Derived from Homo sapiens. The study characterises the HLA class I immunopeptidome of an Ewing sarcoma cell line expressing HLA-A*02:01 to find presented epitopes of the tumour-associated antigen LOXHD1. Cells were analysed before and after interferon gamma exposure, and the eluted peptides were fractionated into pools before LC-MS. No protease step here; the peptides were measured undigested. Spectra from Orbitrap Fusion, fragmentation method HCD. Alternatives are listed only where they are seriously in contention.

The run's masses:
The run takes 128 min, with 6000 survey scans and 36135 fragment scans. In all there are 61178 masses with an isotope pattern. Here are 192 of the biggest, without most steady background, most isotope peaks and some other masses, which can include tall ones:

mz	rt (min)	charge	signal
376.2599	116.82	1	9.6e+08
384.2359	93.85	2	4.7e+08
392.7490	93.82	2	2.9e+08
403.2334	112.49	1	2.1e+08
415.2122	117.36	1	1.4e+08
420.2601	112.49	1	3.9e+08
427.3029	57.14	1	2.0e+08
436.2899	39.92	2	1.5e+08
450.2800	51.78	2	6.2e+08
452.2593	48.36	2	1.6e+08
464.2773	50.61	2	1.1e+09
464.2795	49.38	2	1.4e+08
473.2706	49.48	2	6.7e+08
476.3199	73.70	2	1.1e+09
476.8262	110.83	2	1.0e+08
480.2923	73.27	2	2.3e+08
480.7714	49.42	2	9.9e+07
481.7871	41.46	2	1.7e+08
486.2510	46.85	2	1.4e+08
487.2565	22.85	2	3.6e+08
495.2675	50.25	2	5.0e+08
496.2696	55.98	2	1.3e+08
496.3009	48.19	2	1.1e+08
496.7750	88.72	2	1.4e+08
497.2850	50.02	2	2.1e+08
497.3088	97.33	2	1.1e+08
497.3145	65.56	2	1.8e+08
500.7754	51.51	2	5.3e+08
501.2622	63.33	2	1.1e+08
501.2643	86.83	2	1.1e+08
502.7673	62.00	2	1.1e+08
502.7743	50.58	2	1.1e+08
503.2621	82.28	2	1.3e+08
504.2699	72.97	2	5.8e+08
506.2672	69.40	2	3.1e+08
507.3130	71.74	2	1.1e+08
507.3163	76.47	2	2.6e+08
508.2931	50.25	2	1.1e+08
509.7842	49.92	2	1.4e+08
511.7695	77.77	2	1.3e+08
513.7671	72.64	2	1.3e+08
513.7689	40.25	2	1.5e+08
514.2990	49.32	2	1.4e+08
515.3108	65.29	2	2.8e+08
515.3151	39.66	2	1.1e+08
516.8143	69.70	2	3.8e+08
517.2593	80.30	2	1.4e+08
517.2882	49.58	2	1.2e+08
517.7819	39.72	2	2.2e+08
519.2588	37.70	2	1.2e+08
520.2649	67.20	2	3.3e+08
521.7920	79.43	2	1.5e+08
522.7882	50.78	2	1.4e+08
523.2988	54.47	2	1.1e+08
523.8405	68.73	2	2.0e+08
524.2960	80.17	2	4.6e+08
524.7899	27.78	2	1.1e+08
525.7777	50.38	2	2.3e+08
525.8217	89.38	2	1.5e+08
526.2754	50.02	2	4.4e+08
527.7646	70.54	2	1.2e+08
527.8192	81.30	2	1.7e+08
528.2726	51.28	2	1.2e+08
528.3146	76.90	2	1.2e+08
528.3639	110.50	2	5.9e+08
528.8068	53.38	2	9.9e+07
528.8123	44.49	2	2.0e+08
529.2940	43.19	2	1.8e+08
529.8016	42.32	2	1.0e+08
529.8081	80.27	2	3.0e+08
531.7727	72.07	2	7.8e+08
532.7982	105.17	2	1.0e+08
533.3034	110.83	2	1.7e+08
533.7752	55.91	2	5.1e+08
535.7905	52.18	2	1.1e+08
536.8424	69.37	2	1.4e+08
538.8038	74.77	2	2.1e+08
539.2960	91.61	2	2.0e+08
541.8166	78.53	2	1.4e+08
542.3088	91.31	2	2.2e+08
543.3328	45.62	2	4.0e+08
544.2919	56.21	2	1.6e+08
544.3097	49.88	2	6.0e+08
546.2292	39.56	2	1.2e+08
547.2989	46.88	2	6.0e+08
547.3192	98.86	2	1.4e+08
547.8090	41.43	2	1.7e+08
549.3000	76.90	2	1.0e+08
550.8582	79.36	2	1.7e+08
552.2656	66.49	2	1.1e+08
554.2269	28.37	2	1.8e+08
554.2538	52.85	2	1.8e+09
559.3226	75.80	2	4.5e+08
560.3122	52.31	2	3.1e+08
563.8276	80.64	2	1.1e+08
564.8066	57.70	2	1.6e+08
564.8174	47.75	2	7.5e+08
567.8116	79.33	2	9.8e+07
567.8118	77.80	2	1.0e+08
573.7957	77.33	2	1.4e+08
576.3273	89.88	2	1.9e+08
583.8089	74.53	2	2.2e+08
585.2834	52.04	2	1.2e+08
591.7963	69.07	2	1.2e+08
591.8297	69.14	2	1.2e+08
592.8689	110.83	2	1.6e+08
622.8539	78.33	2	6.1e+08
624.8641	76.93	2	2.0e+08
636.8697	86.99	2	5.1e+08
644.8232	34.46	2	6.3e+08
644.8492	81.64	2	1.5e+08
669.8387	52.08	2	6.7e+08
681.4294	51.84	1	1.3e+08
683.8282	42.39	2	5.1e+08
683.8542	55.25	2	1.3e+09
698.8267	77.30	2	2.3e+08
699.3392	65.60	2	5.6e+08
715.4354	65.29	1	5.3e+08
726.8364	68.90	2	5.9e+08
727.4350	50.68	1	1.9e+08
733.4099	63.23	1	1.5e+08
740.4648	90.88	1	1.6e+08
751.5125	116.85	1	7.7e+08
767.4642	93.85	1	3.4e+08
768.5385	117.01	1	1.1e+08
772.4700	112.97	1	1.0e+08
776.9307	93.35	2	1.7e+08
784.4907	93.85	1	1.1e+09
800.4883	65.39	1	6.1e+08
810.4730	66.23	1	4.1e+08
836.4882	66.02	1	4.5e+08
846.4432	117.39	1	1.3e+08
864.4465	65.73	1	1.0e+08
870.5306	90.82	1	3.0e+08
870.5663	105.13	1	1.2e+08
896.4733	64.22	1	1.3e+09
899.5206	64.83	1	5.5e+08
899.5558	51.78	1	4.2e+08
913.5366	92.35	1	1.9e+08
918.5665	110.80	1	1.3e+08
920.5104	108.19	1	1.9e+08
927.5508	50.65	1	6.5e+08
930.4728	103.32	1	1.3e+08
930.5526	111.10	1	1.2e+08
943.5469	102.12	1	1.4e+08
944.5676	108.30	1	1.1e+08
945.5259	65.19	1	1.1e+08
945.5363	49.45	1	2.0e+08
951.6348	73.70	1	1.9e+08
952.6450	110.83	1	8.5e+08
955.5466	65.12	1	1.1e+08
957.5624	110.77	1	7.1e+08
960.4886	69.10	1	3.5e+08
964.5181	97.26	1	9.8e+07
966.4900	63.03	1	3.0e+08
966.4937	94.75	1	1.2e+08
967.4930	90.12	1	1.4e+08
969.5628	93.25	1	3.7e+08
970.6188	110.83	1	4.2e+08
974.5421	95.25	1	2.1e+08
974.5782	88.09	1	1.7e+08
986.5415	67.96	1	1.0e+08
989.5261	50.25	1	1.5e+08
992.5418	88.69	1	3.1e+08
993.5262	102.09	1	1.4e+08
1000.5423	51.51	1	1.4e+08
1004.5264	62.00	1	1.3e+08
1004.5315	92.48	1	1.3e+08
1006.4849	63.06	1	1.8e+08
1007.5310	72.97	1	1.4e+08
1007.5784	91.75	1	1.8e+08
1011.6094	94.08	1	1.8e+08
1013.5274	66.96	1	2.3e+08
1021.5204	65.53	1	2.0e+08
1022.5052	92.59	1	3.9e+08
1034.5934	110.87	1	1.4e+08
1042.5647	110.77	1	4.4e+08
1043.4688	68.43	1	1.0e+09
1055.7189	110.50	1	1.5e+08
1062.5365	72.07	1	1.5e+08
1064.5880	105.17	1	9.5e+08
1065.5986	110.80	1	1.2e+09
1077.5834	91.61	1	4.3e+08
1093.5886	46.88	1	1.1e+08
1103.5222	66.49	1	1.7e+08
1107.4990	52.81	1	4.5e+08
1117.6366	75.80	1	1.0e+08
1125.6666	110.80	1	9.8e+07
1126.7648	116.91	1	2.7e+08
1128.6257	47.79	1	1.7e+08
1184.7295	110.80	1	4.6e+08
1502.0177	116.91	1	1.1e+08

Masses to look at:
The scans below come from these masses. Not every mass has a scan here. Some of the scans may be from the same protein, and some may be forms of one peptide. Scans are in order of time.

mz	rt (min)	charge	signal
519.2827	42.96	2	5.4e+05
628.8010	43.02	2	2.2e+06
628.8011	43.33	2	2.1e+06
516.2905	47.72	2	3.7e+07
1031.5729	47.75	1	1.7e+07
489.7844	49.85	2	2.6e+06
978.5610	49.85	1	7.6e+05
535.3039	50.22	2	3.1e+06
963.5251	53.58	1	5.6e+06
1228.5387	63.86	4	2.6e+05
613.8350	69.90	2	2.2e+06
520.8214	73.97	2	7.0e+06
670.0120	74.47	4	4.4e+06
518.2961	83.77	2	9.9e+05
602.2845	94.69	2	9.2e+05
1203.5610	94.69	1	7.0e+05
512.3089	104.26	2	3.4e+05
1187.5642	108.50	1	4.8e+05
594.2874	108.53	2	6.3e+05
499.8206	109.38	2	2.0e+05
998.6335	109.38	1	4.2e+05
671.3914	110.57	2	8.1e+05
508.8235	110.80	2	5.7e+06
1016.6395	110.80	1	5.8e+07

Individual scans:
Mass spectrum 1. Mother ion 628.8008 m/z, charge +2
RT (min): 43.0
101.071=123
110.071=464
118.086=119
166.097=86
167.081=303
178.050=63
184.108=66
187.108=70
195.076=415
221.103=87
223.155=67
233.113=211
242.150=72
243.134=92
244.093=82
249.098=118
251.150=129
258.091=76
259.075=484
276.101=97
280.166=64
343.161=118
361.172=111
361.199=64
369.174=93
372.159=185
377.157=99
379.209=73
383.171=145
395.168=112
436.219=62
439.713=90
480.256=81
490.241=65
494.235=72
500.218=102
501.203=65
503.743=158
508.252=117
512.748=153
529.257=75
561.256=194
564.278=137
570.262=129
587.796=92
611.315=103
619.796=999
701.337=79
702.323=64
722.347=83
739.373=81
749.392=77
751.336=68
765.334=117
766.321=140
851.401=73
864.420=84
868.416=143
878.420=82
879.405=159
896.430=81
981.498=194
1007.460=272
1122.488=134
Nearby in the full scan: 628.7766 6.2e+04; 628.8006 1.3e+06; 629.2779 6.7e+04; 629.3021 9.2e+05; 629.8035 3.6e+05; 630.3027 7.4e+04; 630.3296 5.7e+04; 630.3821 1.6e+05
Annotated peaks:
y1	118.09
y2	233.11
y3	361.17
y5	611.32
y6	739.37
y7	868.42
y8	981.50
b2	276.10
b7	896.43
b8 2+	512.75
b9 2+	570.26
y3-H2O	343.16
y6-NH3	722.35
b2-H2O	258.09
b2-NH3	259.08
b3-NH3	372.16
b4-H2O	500.22
b4-NH3	501.20
b6-H2O	765.33
b6-NH3	766.32
b6-H2O 2+	383.17
b7-H2O	878.42
b7-NH3	879.41
b7-H2O 2+	439.71
b8-NH3	1007.46
b8-H2O 2+	503.74
b9-NH3	1122.49
b9-H2O 2+	561.26
a1	101.07
precursor-H2O 2+	619.80
internal HL-CO	223.16
internal LQ	242.15
internal LE	243.13
internal QD	244.09
internal HL	251.15
internal EQH-H2O	377.16
internal QHL	379.21
internal EQH	395.17
internal HLQD	494.24
internal LEQH	508.25
Imm-H	110.07
First choice: QM(+15.99)LEQHLQDV
Conf.: 99%
Competing matches: n/a

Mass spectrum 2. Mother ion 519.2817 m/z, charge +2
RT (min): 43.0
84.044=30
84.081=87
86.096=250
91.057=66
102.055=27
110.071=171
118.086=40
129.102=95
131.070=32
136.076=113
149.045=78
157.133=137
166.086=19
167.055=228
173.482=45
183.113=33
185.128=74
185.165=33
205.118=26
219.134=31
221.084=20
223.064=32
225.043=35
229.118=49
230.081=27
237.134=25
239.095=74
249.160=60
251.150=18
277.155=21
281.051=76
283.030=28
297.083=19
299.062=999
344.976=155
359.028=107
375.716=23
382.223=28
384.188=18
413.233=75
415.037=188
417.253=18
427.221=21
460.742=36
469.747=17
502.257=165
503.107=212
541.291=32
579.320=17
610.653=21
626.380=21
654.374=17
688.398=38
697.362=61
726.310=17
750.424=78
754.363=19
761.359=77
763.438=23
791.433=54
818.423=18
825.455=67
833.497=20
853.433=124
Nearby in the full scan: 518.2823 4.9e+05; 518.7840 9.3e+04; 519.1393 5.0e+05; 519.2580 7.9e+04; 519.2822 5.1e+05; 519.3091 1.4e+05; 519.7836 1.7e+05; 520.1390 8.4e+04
Annotated peaks:
y1	118.09
y3	384.19
y6	750.42
y6 2+	375.72
y7	853.43
y7 2+	427.22
b2	185.13
b5	541.29
b6	654.37
b7	791.43
b8 2+	460.74
y2-H2O	229.12
a2	157.13
a6	626.38
a7	763.44
Imm-E-H2O	84.04
Imm-L/I	86.10
Imm-E	102.06
Imm-H	110.07
First choice: ALCPRIHEV
Conf.: 99%
Competing matches: n/a

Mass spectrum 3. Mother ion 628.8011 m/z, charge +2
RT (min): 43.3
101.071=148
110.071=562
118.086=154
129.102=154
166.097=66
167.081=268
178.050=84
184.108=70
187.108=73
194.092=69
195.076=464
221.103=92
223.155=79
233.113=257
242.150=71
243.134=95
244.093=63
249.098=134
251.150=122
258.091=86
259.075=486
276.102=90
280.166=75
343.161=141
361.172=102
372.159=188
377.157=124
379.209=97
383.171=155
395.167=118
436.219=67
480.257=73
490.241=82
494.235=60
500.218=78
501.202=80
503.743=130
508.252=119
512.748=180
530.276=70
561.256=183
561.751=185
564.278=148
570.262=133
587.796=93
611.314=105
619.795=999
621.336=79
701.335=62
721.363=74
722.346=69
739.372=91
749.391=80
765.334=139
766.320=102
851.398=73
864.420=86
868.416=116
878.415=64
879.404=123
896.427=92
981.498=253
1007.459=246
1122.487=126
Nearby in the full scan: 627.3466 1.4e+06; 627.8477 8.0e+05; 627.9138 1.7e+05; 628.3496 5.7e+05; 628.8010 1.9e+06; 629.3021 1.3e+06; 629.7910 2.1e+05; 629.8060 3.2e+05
Same precursor as scan 1 and at about the same time. The peaks in common include that scan's b9 2+, y1, y2, y3, y5, y6, y7 and y8.
Annotated peaks:
y1	118.09
y2	233.11
y3	361.17
y5	611.31
y6	739.37
y7	868.42
y8	981.50
b2	276.10
b7	896.43
b8 2+	512.75
b9 2+	570.26
y3-H2O	343.16
y6-H2O	721.36
y6-NH3	722.35
b2-H2O	258.09
b2-NH3	259.08
b3-NH3	372.16
b4-H2O	500.22
b4-NH3	501.20
b6-H2O	765.33
b6-NH3	766.32
b6-H2O 2+	383.17
b7-H2O	878.42
b7-NH3	879.40
b8-NH3	1007.46
b8-H2O 2+	503.74
b9-NH3	1122.49
b9-H2O 2+	561.26
b9-NH3 2+	561.75
a1	101.07
precursor-H2O 2+	619.80
internal HL-CO	223.16
internal LQ	242.15
internal LE	243.13
internal QD	244.09
internal HL	251.15
internal EQH-H2O	377.16
internal QHL	379.21
internal EQH	395.17
internal HLQD	494.24
internal LEQH	508.25
Imm-H	110.07
First choice: QM(+15.99)LEQHLQDV
Conf.: 99%
Competing matches: n/a

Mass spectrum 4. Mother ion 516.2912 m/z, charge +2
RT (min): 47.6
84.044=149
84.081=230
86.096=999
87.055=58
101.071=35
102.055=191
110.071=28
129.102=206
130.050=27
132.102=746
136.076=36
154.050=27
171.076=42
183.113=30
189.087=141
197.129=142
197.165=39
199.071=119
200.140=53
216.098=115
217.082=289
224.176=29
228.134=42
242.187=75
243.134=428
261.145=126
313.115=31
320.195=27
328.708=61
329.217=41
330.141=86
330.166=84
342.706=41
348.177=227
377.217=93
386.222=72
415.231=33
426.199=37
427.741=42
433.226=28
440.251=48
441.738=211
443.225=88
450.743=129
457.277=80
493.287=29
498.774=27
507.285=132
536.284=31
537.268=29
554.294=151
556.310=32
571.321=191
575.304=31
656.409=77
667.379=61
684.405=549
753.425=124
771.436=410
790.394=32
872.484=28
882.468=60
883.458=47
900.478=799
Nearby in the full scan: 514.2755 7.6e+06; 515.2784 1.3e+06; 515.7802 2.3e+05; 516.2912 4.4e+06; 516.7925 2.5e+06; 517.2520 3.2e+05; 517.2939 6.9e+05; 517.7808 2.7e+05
Annotated peaks:
y1	132.10
y2	261.15
y3	348.18
y5	575.30
y7	790.39
b2	242.19
b3	329.22
b4	457.28
b5	571.32
b6	684.41
b6 2+	342.71
b7	771.44
b7 2+	386.22
b8	900.48
b8 2+	450.74
y2-H2O	243.13
y3-H2O	330.17
b2-H2O	224.18
b4-NH3	440.25
b5-NH3	554.29
b6-NH3	667.38
b7-H2O	753.43
b7-H2O 2+	377.22
b8-H2O	882.47
b8-NH3	883.46
b8-H2O 2+	441.74
a6	656.41
a8	872.48
precursor-H2O 2+	507.29
internal SE-CO	189.09
internal SE-H2O	199.07
internal NI-CO	200.14
internal SQ	216.10
internal SE	217.08
internal NI	228.13
internal SQN	330.14
internal LSQN	443.23
Imm-E-H2O	84.04
Imm-K-NH3	84.08
Imm-L/I	86.10
Imm-N	87.06
Imm-Q	101.07
Imm-E	102.06
First choice: KLSQNISEL
Conf.: 99%
Competing matches: n/a

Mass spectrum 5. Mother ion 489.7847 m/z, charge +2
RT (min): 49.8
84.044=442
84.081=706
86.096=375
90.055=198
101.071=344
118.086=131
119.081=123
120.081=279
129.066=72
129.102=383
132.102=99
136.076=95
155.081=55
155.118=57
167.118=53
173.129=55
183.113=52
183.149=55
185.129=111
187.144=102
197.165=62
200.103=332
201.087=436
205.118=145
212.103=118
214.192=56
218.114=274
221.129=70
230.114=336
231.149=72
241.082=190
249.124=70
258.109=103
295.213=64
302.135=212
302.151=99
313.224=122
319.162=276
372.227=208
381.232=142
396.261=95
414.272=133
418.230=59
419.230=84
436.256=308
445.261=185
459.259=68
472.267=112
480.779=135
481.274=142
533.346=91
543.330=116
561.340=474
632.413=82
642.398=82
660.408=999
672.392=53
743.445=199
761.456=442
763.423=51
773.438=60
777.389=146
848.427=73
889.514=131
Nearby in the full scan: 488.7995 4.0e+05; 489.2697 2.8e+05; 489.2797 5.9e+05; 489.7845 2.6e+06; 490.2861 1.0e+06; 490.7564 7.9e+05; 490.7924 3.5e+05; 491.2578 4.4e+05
Annotated peaks:
y1	90.06
y2	218.11
y3	319.16
y4	418.23
b3	313.22
b4	414.27
b5	561.34
b6	660.41
b7	761.46
b7 2+	381.23
b8	889.51
b8 2+	445.26
y2-H2O	200.10
y2-NH3	201.09
y3-NH3	302.14
b3-H2O	295.21
b4-H2O	396.26
b5-H2O	543.33
b6-H2O	642.40
b7-H2O	743.45
b7-H2O 2+	372.23
b8-H2O 2+	436.26
a2	214.19
a5	533.35
a6	632.41
precursor-H2O 2+	480.78
precursor-NH3 2+	481.27
internal LA	185.13
internal TQ-H2O	212.10
internal TF-CO	221.13
internal TQ	230.11
internal TF	249.12
internal ATFV	419.23
Imm-Q-NH3	84.04
Imm-K-NH3	84.08
Imm-L/I	86.10
Imm-Q	101.07
Imm-F	120.08
First choice: KLATFVTQA
Conf.: 99%
Competing matches: n/a

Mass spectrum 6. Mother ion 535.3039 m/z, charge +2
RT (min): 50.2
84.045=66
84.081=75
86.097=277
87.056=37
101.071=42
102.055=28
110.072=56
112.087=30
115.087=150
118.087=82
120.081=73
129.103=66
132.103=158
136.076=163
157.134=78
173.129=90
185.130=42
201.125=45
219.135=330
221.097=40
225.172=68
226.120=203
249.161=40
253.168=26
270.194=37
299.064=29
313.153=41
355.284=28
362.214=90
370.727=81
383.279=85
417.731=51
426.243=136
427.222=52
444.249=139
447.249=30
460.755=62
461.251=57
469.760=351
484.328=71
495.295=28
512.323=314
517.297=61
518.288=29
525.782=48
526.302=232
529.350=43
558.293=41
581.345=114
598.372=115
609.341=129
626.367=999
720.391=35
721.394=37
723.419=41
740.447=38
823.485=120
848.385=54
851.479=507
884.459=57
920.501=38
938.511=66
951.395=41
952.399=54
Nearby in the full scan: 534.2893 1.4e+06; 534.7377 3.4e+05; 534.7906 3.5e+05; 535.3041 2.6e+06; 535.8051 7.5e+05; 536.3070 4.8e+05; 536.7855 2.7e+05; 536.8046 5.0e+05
Annotated peaks:
y1	132.10
y2	219.14
y4	444.25
y5	558.29
b2	270.19
b3	383.28
b4	512.32
b5	626.37
b6	723.42
b6 2+	362.21
b7	851.48
b7 2+	426.24
b8	938.51
b8 2+	469.76
y2-H2O	201.13
y4-NH3	427.22
b2-NH3	253.17
b4-NH3	495.30
b5-NH3	609.34
b7-NH3 2+	417.73
b8-H2O	920.50
b8-H2O 2+	460.76
b8-NH3 2+	461.25
a3	355.28
a4	484.33
a5	598.37
a7	823.49
precursor-H2O 2+	526.30
internal PQ	226.12
internal PQS	313.15
Imm-E-H2O	84.05
Imm-L/I	86.10
Imm-N	87.06
Imm-Q	101.07
Imm-E	102.06
Imm-R-NH3	112.09
First choice: RILENPQSL
Conf.: 99%
Competing matches: n/a

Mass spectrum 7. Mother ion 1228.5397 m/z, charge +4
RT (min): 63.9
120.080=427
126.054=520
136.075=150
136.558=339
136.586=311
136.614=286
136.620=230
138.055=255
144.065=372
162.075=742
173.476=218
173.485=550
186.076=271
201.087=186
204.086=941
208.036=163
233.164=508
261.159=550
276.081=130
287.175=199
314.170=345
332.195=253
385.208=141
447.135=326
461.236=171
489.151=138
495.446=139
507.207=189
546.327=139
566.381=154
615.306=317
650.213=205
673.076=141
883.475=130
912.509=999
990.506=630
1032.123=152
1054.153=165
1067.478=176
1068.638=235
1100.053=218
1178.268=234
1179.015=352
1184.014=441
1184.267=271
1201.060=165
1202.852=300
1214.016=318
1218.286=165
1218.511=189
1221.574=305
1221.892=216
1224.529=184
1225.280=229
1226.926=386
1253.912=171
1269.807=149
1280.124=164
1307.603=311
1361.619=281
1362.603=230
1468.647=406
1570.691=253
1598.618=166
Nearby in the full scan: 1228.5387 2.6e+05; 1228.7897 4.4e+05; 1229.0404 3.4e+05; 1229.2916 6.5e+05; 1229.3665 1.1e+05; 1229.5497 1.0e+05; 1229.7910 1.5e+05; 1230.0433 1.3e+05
Annotated peaks: no ion series assigned
First choice: not identified

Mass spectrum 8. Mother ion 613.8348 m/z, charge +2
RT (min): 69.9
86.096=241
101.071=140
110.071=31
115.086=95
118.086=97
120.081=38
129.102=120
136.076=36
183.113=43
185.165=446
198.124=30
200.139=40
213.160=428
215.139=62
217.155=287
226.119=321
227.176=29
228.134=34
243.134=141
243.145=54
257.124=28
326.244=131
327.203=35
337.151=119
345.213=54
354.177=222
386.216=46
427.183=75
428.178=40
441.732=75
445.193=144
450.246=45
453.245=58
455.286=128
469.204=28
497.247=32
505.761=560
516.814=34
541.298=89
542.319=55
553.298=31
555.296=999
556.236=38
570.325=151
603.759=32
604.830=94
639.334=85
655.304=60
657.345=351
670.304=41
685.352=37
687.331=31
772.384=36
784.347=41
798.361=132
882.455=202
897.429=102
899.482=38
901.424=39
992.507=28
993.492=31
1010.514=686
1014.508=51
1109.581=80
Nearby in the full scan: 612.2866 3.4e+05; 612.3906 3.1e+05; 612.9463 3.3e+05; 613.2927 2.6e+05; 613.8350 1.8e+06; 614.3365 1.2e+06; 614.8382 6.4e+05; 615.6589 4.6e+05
Annotated peaks:
y1	118.09
y2	217.16
y3	345.21
y5	570.33
y6	685.35
y7	772.38
y8	901.42
y9	1014.51
b2	213.16
b3	326.24
b4	455.29
b5	542.32
b6	657.35
b8	882.46
b9	1010.51
b10	1109.58
y3-H2O	327.20
y5-NH3	553.30
b6-H2O	639.33
b9-H2O	992.51
b9-NH3	993.49
a2	185.17
precursor-H2O 2+	604.83
internal PQ-CO	198.12
internal QV-CO	200.14
internal LE-CO	215.14
internal PQ	226.12
internal IL	227.18
internal QV	228.13
internal LE	243.13
internal QQ	257.12
internal PQQ	354.18
internal SDPQ	428.18
internal LESD	445.19
internal PQQV	453.25
internal DPQQ	469.20
Imm-L/I	86.10
Imm-Q	101.07
First choice: VILESDPQQVV
Conf.: 99%
Competing matches: n/a

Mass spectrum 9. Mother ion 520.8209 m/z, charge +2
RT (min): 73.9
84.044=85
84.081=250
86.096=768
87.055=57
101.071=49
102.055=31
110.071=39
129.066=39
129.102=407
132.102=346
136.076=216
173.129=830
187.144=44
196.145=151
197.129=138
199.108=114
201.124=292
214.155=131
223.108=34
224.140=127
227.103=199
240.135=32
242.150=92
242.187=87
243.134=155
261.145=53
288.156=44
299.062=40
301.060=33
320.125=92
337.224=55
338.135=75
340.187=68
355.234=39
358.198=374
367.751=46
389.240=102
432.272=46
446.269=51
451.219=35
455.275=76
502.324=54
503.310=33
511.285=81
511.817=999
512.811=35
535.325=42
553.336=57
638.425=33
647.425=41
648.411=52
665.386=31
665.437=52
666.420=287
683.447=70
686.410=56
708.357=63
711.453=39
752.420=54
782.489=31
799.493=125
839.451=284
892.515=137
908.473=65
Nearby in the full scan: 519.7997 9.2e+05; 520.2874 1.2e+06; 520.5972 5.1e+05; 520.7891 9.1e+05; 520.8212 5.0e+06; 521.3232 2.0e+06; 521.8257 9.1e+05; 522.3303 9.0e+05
Annotated peaks:
y1	132.10
y2	261.15
y3	358.20
y6	686.41
y7	799.49
b2	242.15
b3	355.23
b6	683.45
b8 2+	455.28
y2-H2O	243.13
y3-H2O	340.19
b2-H2O	224.14
b3-H2O	337.22
b5-NH3	553.34
b6-H2O	665.44
b6-NH3	666.42
b8-NH3	892.52
b8-H2O 2+	446.27
a1	101.07
a2	214.16
precursor-H2O 2+	511.82
internal SL-CO	173.13
internal PE-CO	199.11
internal SL	201.12
internal PE	227.10
internal LK	242.19
Imm-E-H2O	84.04
Imm-K-NH3	84.08
Imm-L/I	86.10
Imm-E	102.06
First choice: QLLKSLPEL
Conf.: 99%
Competing matches: n/a

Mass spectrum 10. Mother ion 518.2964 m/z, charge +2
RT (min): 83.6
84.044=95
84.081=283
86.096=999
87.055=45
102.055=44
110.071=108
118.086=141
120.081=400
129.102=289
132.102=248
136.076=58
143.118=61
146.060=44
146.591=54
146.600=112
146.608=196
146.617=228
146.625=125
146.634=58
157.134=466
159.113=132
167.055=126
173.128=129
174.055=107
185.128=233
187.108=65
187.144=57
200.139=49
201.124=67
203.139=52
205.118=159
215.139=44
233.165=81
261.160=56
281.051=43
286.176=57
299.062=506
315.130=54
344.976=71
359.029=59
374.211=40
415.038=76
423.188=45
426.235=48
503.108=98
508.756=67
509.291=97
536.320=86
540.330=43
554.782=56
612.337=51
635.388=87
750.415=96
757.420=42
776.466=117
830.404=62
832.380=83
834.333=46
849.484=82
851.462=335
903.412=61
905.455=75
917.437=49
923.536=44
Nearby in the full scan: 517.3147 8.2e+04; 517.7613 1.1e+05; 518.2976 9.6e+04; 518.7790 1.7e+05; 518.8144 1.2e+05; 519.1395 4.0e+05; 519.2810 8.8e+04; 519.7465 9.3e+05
Annotated peaks:
y1	132.10
y4	536.32
y5	635.39
y6	750.42
y7	851.46
y7 2+	426.24
b2	185.13
b3	286.18
b7	757.42
y2-H2O	261.16
a2	157.13
precursor-H2O 2+	509.29
Imm-L/I	86.10
Imm-F	120.08
First choice: AITDVTRFL
Conf.: 99%
Competing matches: n/a

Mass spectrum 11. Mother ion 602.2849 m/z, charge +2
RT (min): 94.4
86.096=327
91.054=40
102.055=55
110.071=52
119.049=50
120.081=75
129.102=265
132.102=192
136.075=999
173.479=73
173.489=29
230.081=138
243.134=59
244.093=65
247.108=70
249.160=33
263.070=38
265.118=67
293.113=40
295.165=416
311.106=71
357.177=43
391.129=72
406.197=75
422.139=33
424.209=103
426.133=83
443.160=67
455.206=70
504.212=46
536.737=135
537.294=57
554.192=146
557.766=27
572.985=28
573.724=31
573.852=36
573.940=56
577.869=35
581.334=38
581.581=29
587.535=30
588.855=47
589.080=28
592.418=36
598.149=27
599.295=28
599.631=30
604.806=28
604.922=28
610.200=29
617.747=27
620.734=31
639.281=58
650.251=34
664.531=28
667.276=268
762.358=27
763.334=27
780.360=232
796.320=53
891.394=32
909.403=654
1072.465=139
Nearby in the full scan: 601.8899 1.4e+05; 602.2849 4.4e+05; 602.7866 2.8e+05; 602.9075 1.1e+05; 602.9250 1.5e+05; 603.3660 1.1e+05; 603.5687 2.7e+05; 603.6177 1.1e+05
Annotated peaks:
y1	132.10
y2	295.17
y3	424.21
y4	537.29
b2	311.11
b3	426.13
b4	554.19
b5	667.28
b6	780.36
b7	909.40
b8	1072.47
y3-H2O	406.20
b2-CH4SO	247.11
b5-NH3	650.25
b6-NH3	763.33
b7-H2O	891.39
a5	639.28
internal IE	243.13
internal DQ	244.09
internal M(+15.99)D	263.07
internal EY-CO	265.12
internal EY	293.11
internal DQI	357.18
internal M(+15.99)DQ	391.13
internal M(+15.99)DQI	504.21
Imm-L/I	86.10
Imm-E	102.06
Imm-Y	136.08
First choice: YM(+15.99)DQIIEYL
Conf.: 99%
Competing matches: n/a

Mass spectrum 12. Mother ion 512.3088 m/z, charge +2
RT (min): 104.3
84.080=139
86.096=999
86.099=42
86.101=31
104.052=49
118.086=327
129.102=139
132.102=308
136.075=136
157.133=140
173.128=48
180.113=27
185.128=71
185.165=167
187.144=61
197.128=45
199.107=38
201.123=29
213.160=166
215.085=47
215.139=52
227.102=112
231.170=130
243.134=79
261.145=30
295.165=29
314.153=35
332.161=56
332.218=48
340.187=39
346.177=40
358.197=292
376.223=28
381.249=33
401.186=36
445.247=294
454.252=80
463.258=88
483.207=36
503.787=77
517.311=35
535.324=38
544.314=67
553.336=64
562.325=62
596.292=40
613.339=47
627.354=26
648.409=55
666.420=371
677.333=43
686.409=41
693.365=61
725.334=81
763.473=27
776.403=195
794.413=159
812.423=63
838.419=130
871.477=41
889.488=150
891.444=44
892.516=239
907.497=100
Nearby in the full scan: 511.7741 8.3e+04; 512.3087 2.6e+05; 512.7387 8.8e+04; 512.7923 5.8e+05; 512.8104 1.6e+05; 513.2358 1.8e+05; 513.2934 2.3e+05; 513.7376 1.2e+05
Compared with scan 9, this peptide measures about 17.02 Da lighter. Recurring here: that scan's y1, y2, y3 and y6. Moved by the same mass: scan 9's b6 to 666.42.
Annotated peaks:
y1	132.10
y2	261.15
y3	358.20
y6	686.41
b5	553.34
b6	666.42
b7	763.47
b8	892.52
y2-H2O	243.13
y3-H2O	340.19
b5-H2O	535.32
b6-H2O	648.41
a2	197.13
Imm-K-NH3	84.08
Imm-L/I	86.10
First choice: (-17.03)-QLLKSLPEL
Conf.: 95%
Competing matches: n/a
Probably mixed in: VLYSVMTLV, charge 2, m/z 512.79; its peaks: y1 118.09, b2 213.16, y2 231.17, y3 332.22, b3 376.22, b4 463.26, b5 562.33, b6 693.37, b7 794.41, y7 812.42, b8 907.50

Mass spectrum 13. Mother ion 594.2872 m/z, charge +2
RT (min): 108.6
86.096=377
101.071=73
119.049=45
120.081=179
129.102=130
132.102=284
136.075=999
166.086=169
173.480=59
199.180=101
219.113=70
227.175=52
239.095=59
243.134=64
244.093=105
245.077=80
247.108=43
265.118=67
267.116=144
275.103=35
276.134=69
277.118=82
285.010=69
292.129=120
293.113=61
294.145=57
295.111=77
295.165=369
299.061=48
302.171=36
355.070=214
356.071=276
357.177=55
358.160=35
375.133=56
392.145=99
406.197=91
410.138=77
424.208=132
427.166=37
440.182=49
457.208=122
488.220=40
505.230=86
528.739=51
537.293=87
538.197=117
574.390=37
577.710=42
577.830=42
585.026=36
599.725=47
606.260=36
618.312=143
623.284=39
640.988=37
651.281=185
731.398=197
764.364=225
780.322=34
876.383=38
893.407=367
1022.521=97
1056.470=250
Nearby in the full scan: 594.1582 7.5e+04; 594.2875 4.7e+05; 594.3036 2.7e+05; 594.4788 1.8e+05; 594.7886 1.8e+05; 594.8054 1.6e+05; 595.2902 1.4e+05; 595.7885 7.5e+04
Against scan 11, the neutral mass is about 16.00 Da lighter. Shared peaks include that scan's y1, y2, y3 and y4. Shifted by that mass: that scan's b2 to 295.11, b3 to 410.14, b4 to 538.20, b5 to 651.28, b6 to 764.36.
Annotated peaks:
y1	132.10
y2	295.17
y3	424.21
y4	537.29
b2	295.11
b3	410.14
b4	538.20
b5	651.28
b6	764.36
b7	893.41
b8	1056.47
y3-H2O	406.20
b7-NH3	876.38
a2	267.12
a5	623.28
internal IE	243.13
internal DQ	244.09
internal EY-CO	265.12
internal EY-H2O	275.10
internal EY	293.11
internal DQI	357.18
internal MDQ	375.13
internal MDQI	488.22
Imm-L/I	86.10
Imm-Q	101.07
Imm-Y	136.08
First choice: YMDQIIEYL
Conf.: 99%
Competing matches: n/a
Probably mixed in: IIDEFIYQF, charge 2, m/z 594.30; its peaks: y1 166.09, b2 227.18, y2 294.15, y3 457.21, b5 618.31, b6 731.40, b8 1022.52

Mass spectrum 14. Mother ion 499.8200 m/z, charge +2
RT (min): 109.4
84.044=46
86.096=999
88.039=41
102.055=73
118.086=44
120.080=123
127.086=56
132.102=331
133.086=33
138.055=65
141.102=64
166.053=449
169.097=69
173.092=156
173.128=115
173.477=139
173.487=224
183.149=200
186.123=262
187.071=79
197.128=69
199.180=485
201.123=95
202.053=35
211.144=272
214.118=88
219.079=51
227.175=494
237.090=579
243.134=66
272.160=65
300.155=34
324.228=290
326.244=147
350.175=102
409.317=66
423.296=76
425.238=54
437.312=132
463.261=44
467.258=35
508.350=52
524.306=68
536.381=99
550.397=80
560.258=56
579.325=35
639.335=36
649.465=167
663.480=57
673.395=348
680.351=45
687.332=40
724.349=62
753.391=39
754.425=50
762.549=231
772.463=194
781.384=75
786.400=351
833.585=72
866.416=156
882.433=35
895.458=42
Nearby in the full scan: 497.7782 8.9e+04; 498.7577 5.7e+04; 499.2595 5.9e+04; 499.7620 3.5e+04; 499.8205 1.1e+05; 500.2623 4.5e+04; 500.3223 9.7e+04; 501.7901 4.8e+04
Annotated peaks:
y1	166.05
y2	237.09
y3	350.18
y4	463.26
y6	673.40
y7	772.46
b2	227.18
b3	326.24
b4	423.30
b5	536.38
b6	649.47
b7	762.55
b8	833.59
y1-CH4SO	102.06
y2-CH4SO	173.09
y2-H2O	219.08
a2	199.18
internal PI-CO	183.15
internal VP	197.13
internal PI	211.14
internal PIL	324.23
internal PILI	437.31
internal PILIA	508.35
Imm-L/I	86.10
First choice: LIVPILIAM(+15.99)
Conf.: 99%
Competing matches: n/a

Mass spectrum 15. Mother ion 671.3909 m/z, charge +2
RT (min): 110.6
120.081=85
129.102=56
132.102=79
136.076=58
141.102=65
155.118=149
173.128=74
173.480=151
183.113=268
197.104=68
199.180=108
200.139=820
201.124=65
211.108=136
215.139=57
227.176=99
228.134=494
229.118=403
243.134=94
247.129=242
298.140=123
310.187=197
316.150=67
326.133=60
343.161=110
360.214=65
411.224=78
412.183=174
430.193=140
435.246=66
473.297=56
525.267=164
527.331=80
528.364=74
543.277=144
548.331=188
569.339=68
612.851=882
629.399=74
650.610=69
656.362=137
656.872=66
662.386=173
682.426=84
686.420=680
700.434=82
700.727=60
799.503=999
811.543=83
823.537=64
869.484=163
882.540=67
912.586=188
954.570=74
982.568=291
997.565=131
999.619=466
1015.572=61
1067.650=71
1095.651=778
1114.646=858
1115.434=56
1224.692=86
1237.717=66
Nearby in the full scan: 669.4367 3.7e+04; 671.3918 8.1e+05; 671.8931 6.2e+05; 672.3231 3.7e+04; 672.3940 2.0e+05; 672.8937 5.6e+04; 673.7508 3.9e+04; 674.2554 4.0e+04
Annotated peaks:
y2	247.13
y3	360.21
y4	473.30
y5	629.40
y6	686.42
y7	799.50
y8	912.59
y9	999.62
y10	1114.65
b2	228.13
b3	343.16
b4	430.19
b5	543.28
b6	656.36
b8	869.48
b8 2+	435.25
b9	982.57
b10	1095.65
b10 2+	548.33
b11	1224.69
b11 2+	612.85
y2-H2O	229.12
b2-NH3	211.11
b3-NH3	326.13
b4-H2O	412.18
b5-H2O	525.27
a2	200.14
a9	954.57
a10	1067.65
precursor-H2O 2+	662.39
internal SI-CO	173.13
internal SI-H2O	183.11
internal II-CO	199.18
internal SI	201.12
internal LE-CO	215.14
internal II	227.18
internal LE	243.13
internal LDS-H2O	298.14
internal LDS	316.15
First choice: NLDSIIGRLLEV
Conf.: 99%
Competing matches: n/a

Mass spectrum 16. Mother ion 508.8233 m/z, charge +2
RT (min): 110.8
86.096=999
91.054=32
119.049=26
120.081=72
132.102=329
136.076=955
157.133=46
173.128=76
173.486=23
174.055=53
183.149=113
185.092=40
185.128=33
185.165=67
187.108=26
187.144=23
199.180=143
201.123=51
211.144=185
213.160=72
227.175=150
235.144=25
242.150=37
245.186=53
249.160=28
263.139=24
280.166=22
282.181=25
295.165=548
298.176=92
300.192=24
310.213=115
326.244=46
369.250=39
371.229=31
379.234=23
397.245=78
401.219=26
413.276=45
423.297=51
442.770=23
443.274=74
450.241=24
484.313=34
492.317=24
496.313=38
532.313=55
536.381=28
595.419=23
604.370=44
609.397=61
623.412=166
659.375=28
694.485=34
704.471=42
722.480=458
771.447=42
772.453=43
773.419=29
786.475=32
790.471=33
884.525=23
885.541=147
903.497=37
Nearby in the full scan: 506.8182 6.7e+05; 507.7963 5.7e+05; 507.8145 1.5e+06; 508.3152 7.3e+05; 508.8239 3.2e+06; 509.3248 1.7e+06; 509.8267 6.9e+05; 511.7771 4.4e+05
Annotated peaks:
y1	132.10
y2	295.17
y5	604.37
y7	790.47
b2	227.18
b3	326.24
b4	413.28
b6	623.41
b7	722.48
b8	885.54
y7-H2O	772.45
b5-H2O	492.32
b7-H2O	704.47
a2	199.18
a6	595.42
a7	694.49
internal PL-CO	183.15
internal SP	185.09
internal LV-CO	185.17
internal VS	187.11
internal PL	211.14
internal LV	213.16
internal VY-CO	235.14
internal VY	263.14
internal SPL-H2O	280.17
internal LVS-H2O	282.18
internal SPL	298.18
internal LVS	300.19
internal PLV	310.21
internal LVSP	397.25
Imm-L/I	86.10
Imm-Y	136.08
First choice: ILVSPLVYL
Conf.: 99%
Competing matches: n/a

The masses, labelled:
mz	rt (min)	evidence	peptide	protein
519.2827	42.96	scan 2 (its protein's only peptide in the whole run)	ALCPRIHEV	DMWD (rests on one peptide)
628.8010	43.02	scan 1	QM(+15.99)LEQHLQDV	STAT3
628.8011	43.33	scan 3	QM(+15.99)LEQHLQDV	STAT3
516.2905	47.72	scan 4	KLSQNISEL	BUB1B
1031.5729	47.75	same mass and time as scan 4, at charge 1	KLSQNISEL	BUB1B
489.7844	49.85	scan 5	KLATFVTQA	XPO7
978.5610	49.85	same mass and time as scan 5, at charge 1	KLATFVTQA	XPO7
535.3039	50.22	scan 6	RILENPQSL	XPO7
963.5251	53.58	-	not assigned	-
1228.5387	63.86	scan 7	not assigned	-
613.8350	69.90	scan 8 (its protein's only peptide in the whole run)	VILESDPQQVV	COPZ1 (rests on one peptide)
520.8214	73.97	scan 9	QLLKSLPEL	BUB1B
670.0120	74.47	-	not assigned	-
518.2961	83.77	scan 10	AITDVTRFL	XPO7
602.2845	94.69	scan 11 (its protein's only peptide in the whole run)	YM(+15.99)DQIIEYL	PTCH1 (rests on one peptide)
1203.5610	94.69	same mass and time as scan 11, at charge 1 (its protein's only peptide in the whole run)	YM(+15.99)DQIIEYL	PTCH1 (rests on one peptide)
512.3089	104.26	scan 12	(-17.03)-QLLKSLPEL	BUB1B
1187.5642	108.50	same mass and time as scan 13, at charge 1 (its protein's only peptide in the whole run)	YMDQIIEYL	PTCH1 (rests on one peptide)
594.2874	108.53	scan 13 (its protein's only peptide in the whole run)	YMDQIIEYL	PTCH1 (rests on one peptide)
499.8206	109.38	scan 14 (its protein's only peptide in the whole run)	LIVPILIAM(+15.99)	MT-ND1 (rests on one peptide)
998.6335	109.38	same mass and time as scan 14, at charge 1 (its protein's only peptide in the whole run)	LIVPILIAM(+15.99)	MT-ND1 (rests on one peptide)
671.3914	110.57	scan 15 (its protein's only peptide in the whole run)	NLDSIIGRLLEV	PPP1CA (rests on one peptide)
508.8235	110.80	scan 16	ILVSPLVYL	STAT3
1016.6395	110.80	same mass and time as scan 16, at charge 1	ILVSPLVYL	STAT3

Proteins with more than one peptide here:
- Scans 1, 3 and 16: 2 peptides of Signal transducer and activator of transcription 3 (STAT3, P40763). These scans cover residues 142-151 and 665-673 of its 770 residues.
- Scans 4, 9 and 12: 2 peptides of Mitotic checkpoint serine/threonine-protein kinase BUB1 beta (BUB1B, O60566). These scans cover residues 729-737 and 979-987 of its 1050 residues.
- Scans 5, 6 and 10: 3 peptides of Exportin-7 (XPO7, Q9UIA9). These scans cover residues 99-107, 133-141 and 313-321 of its 1087 residues.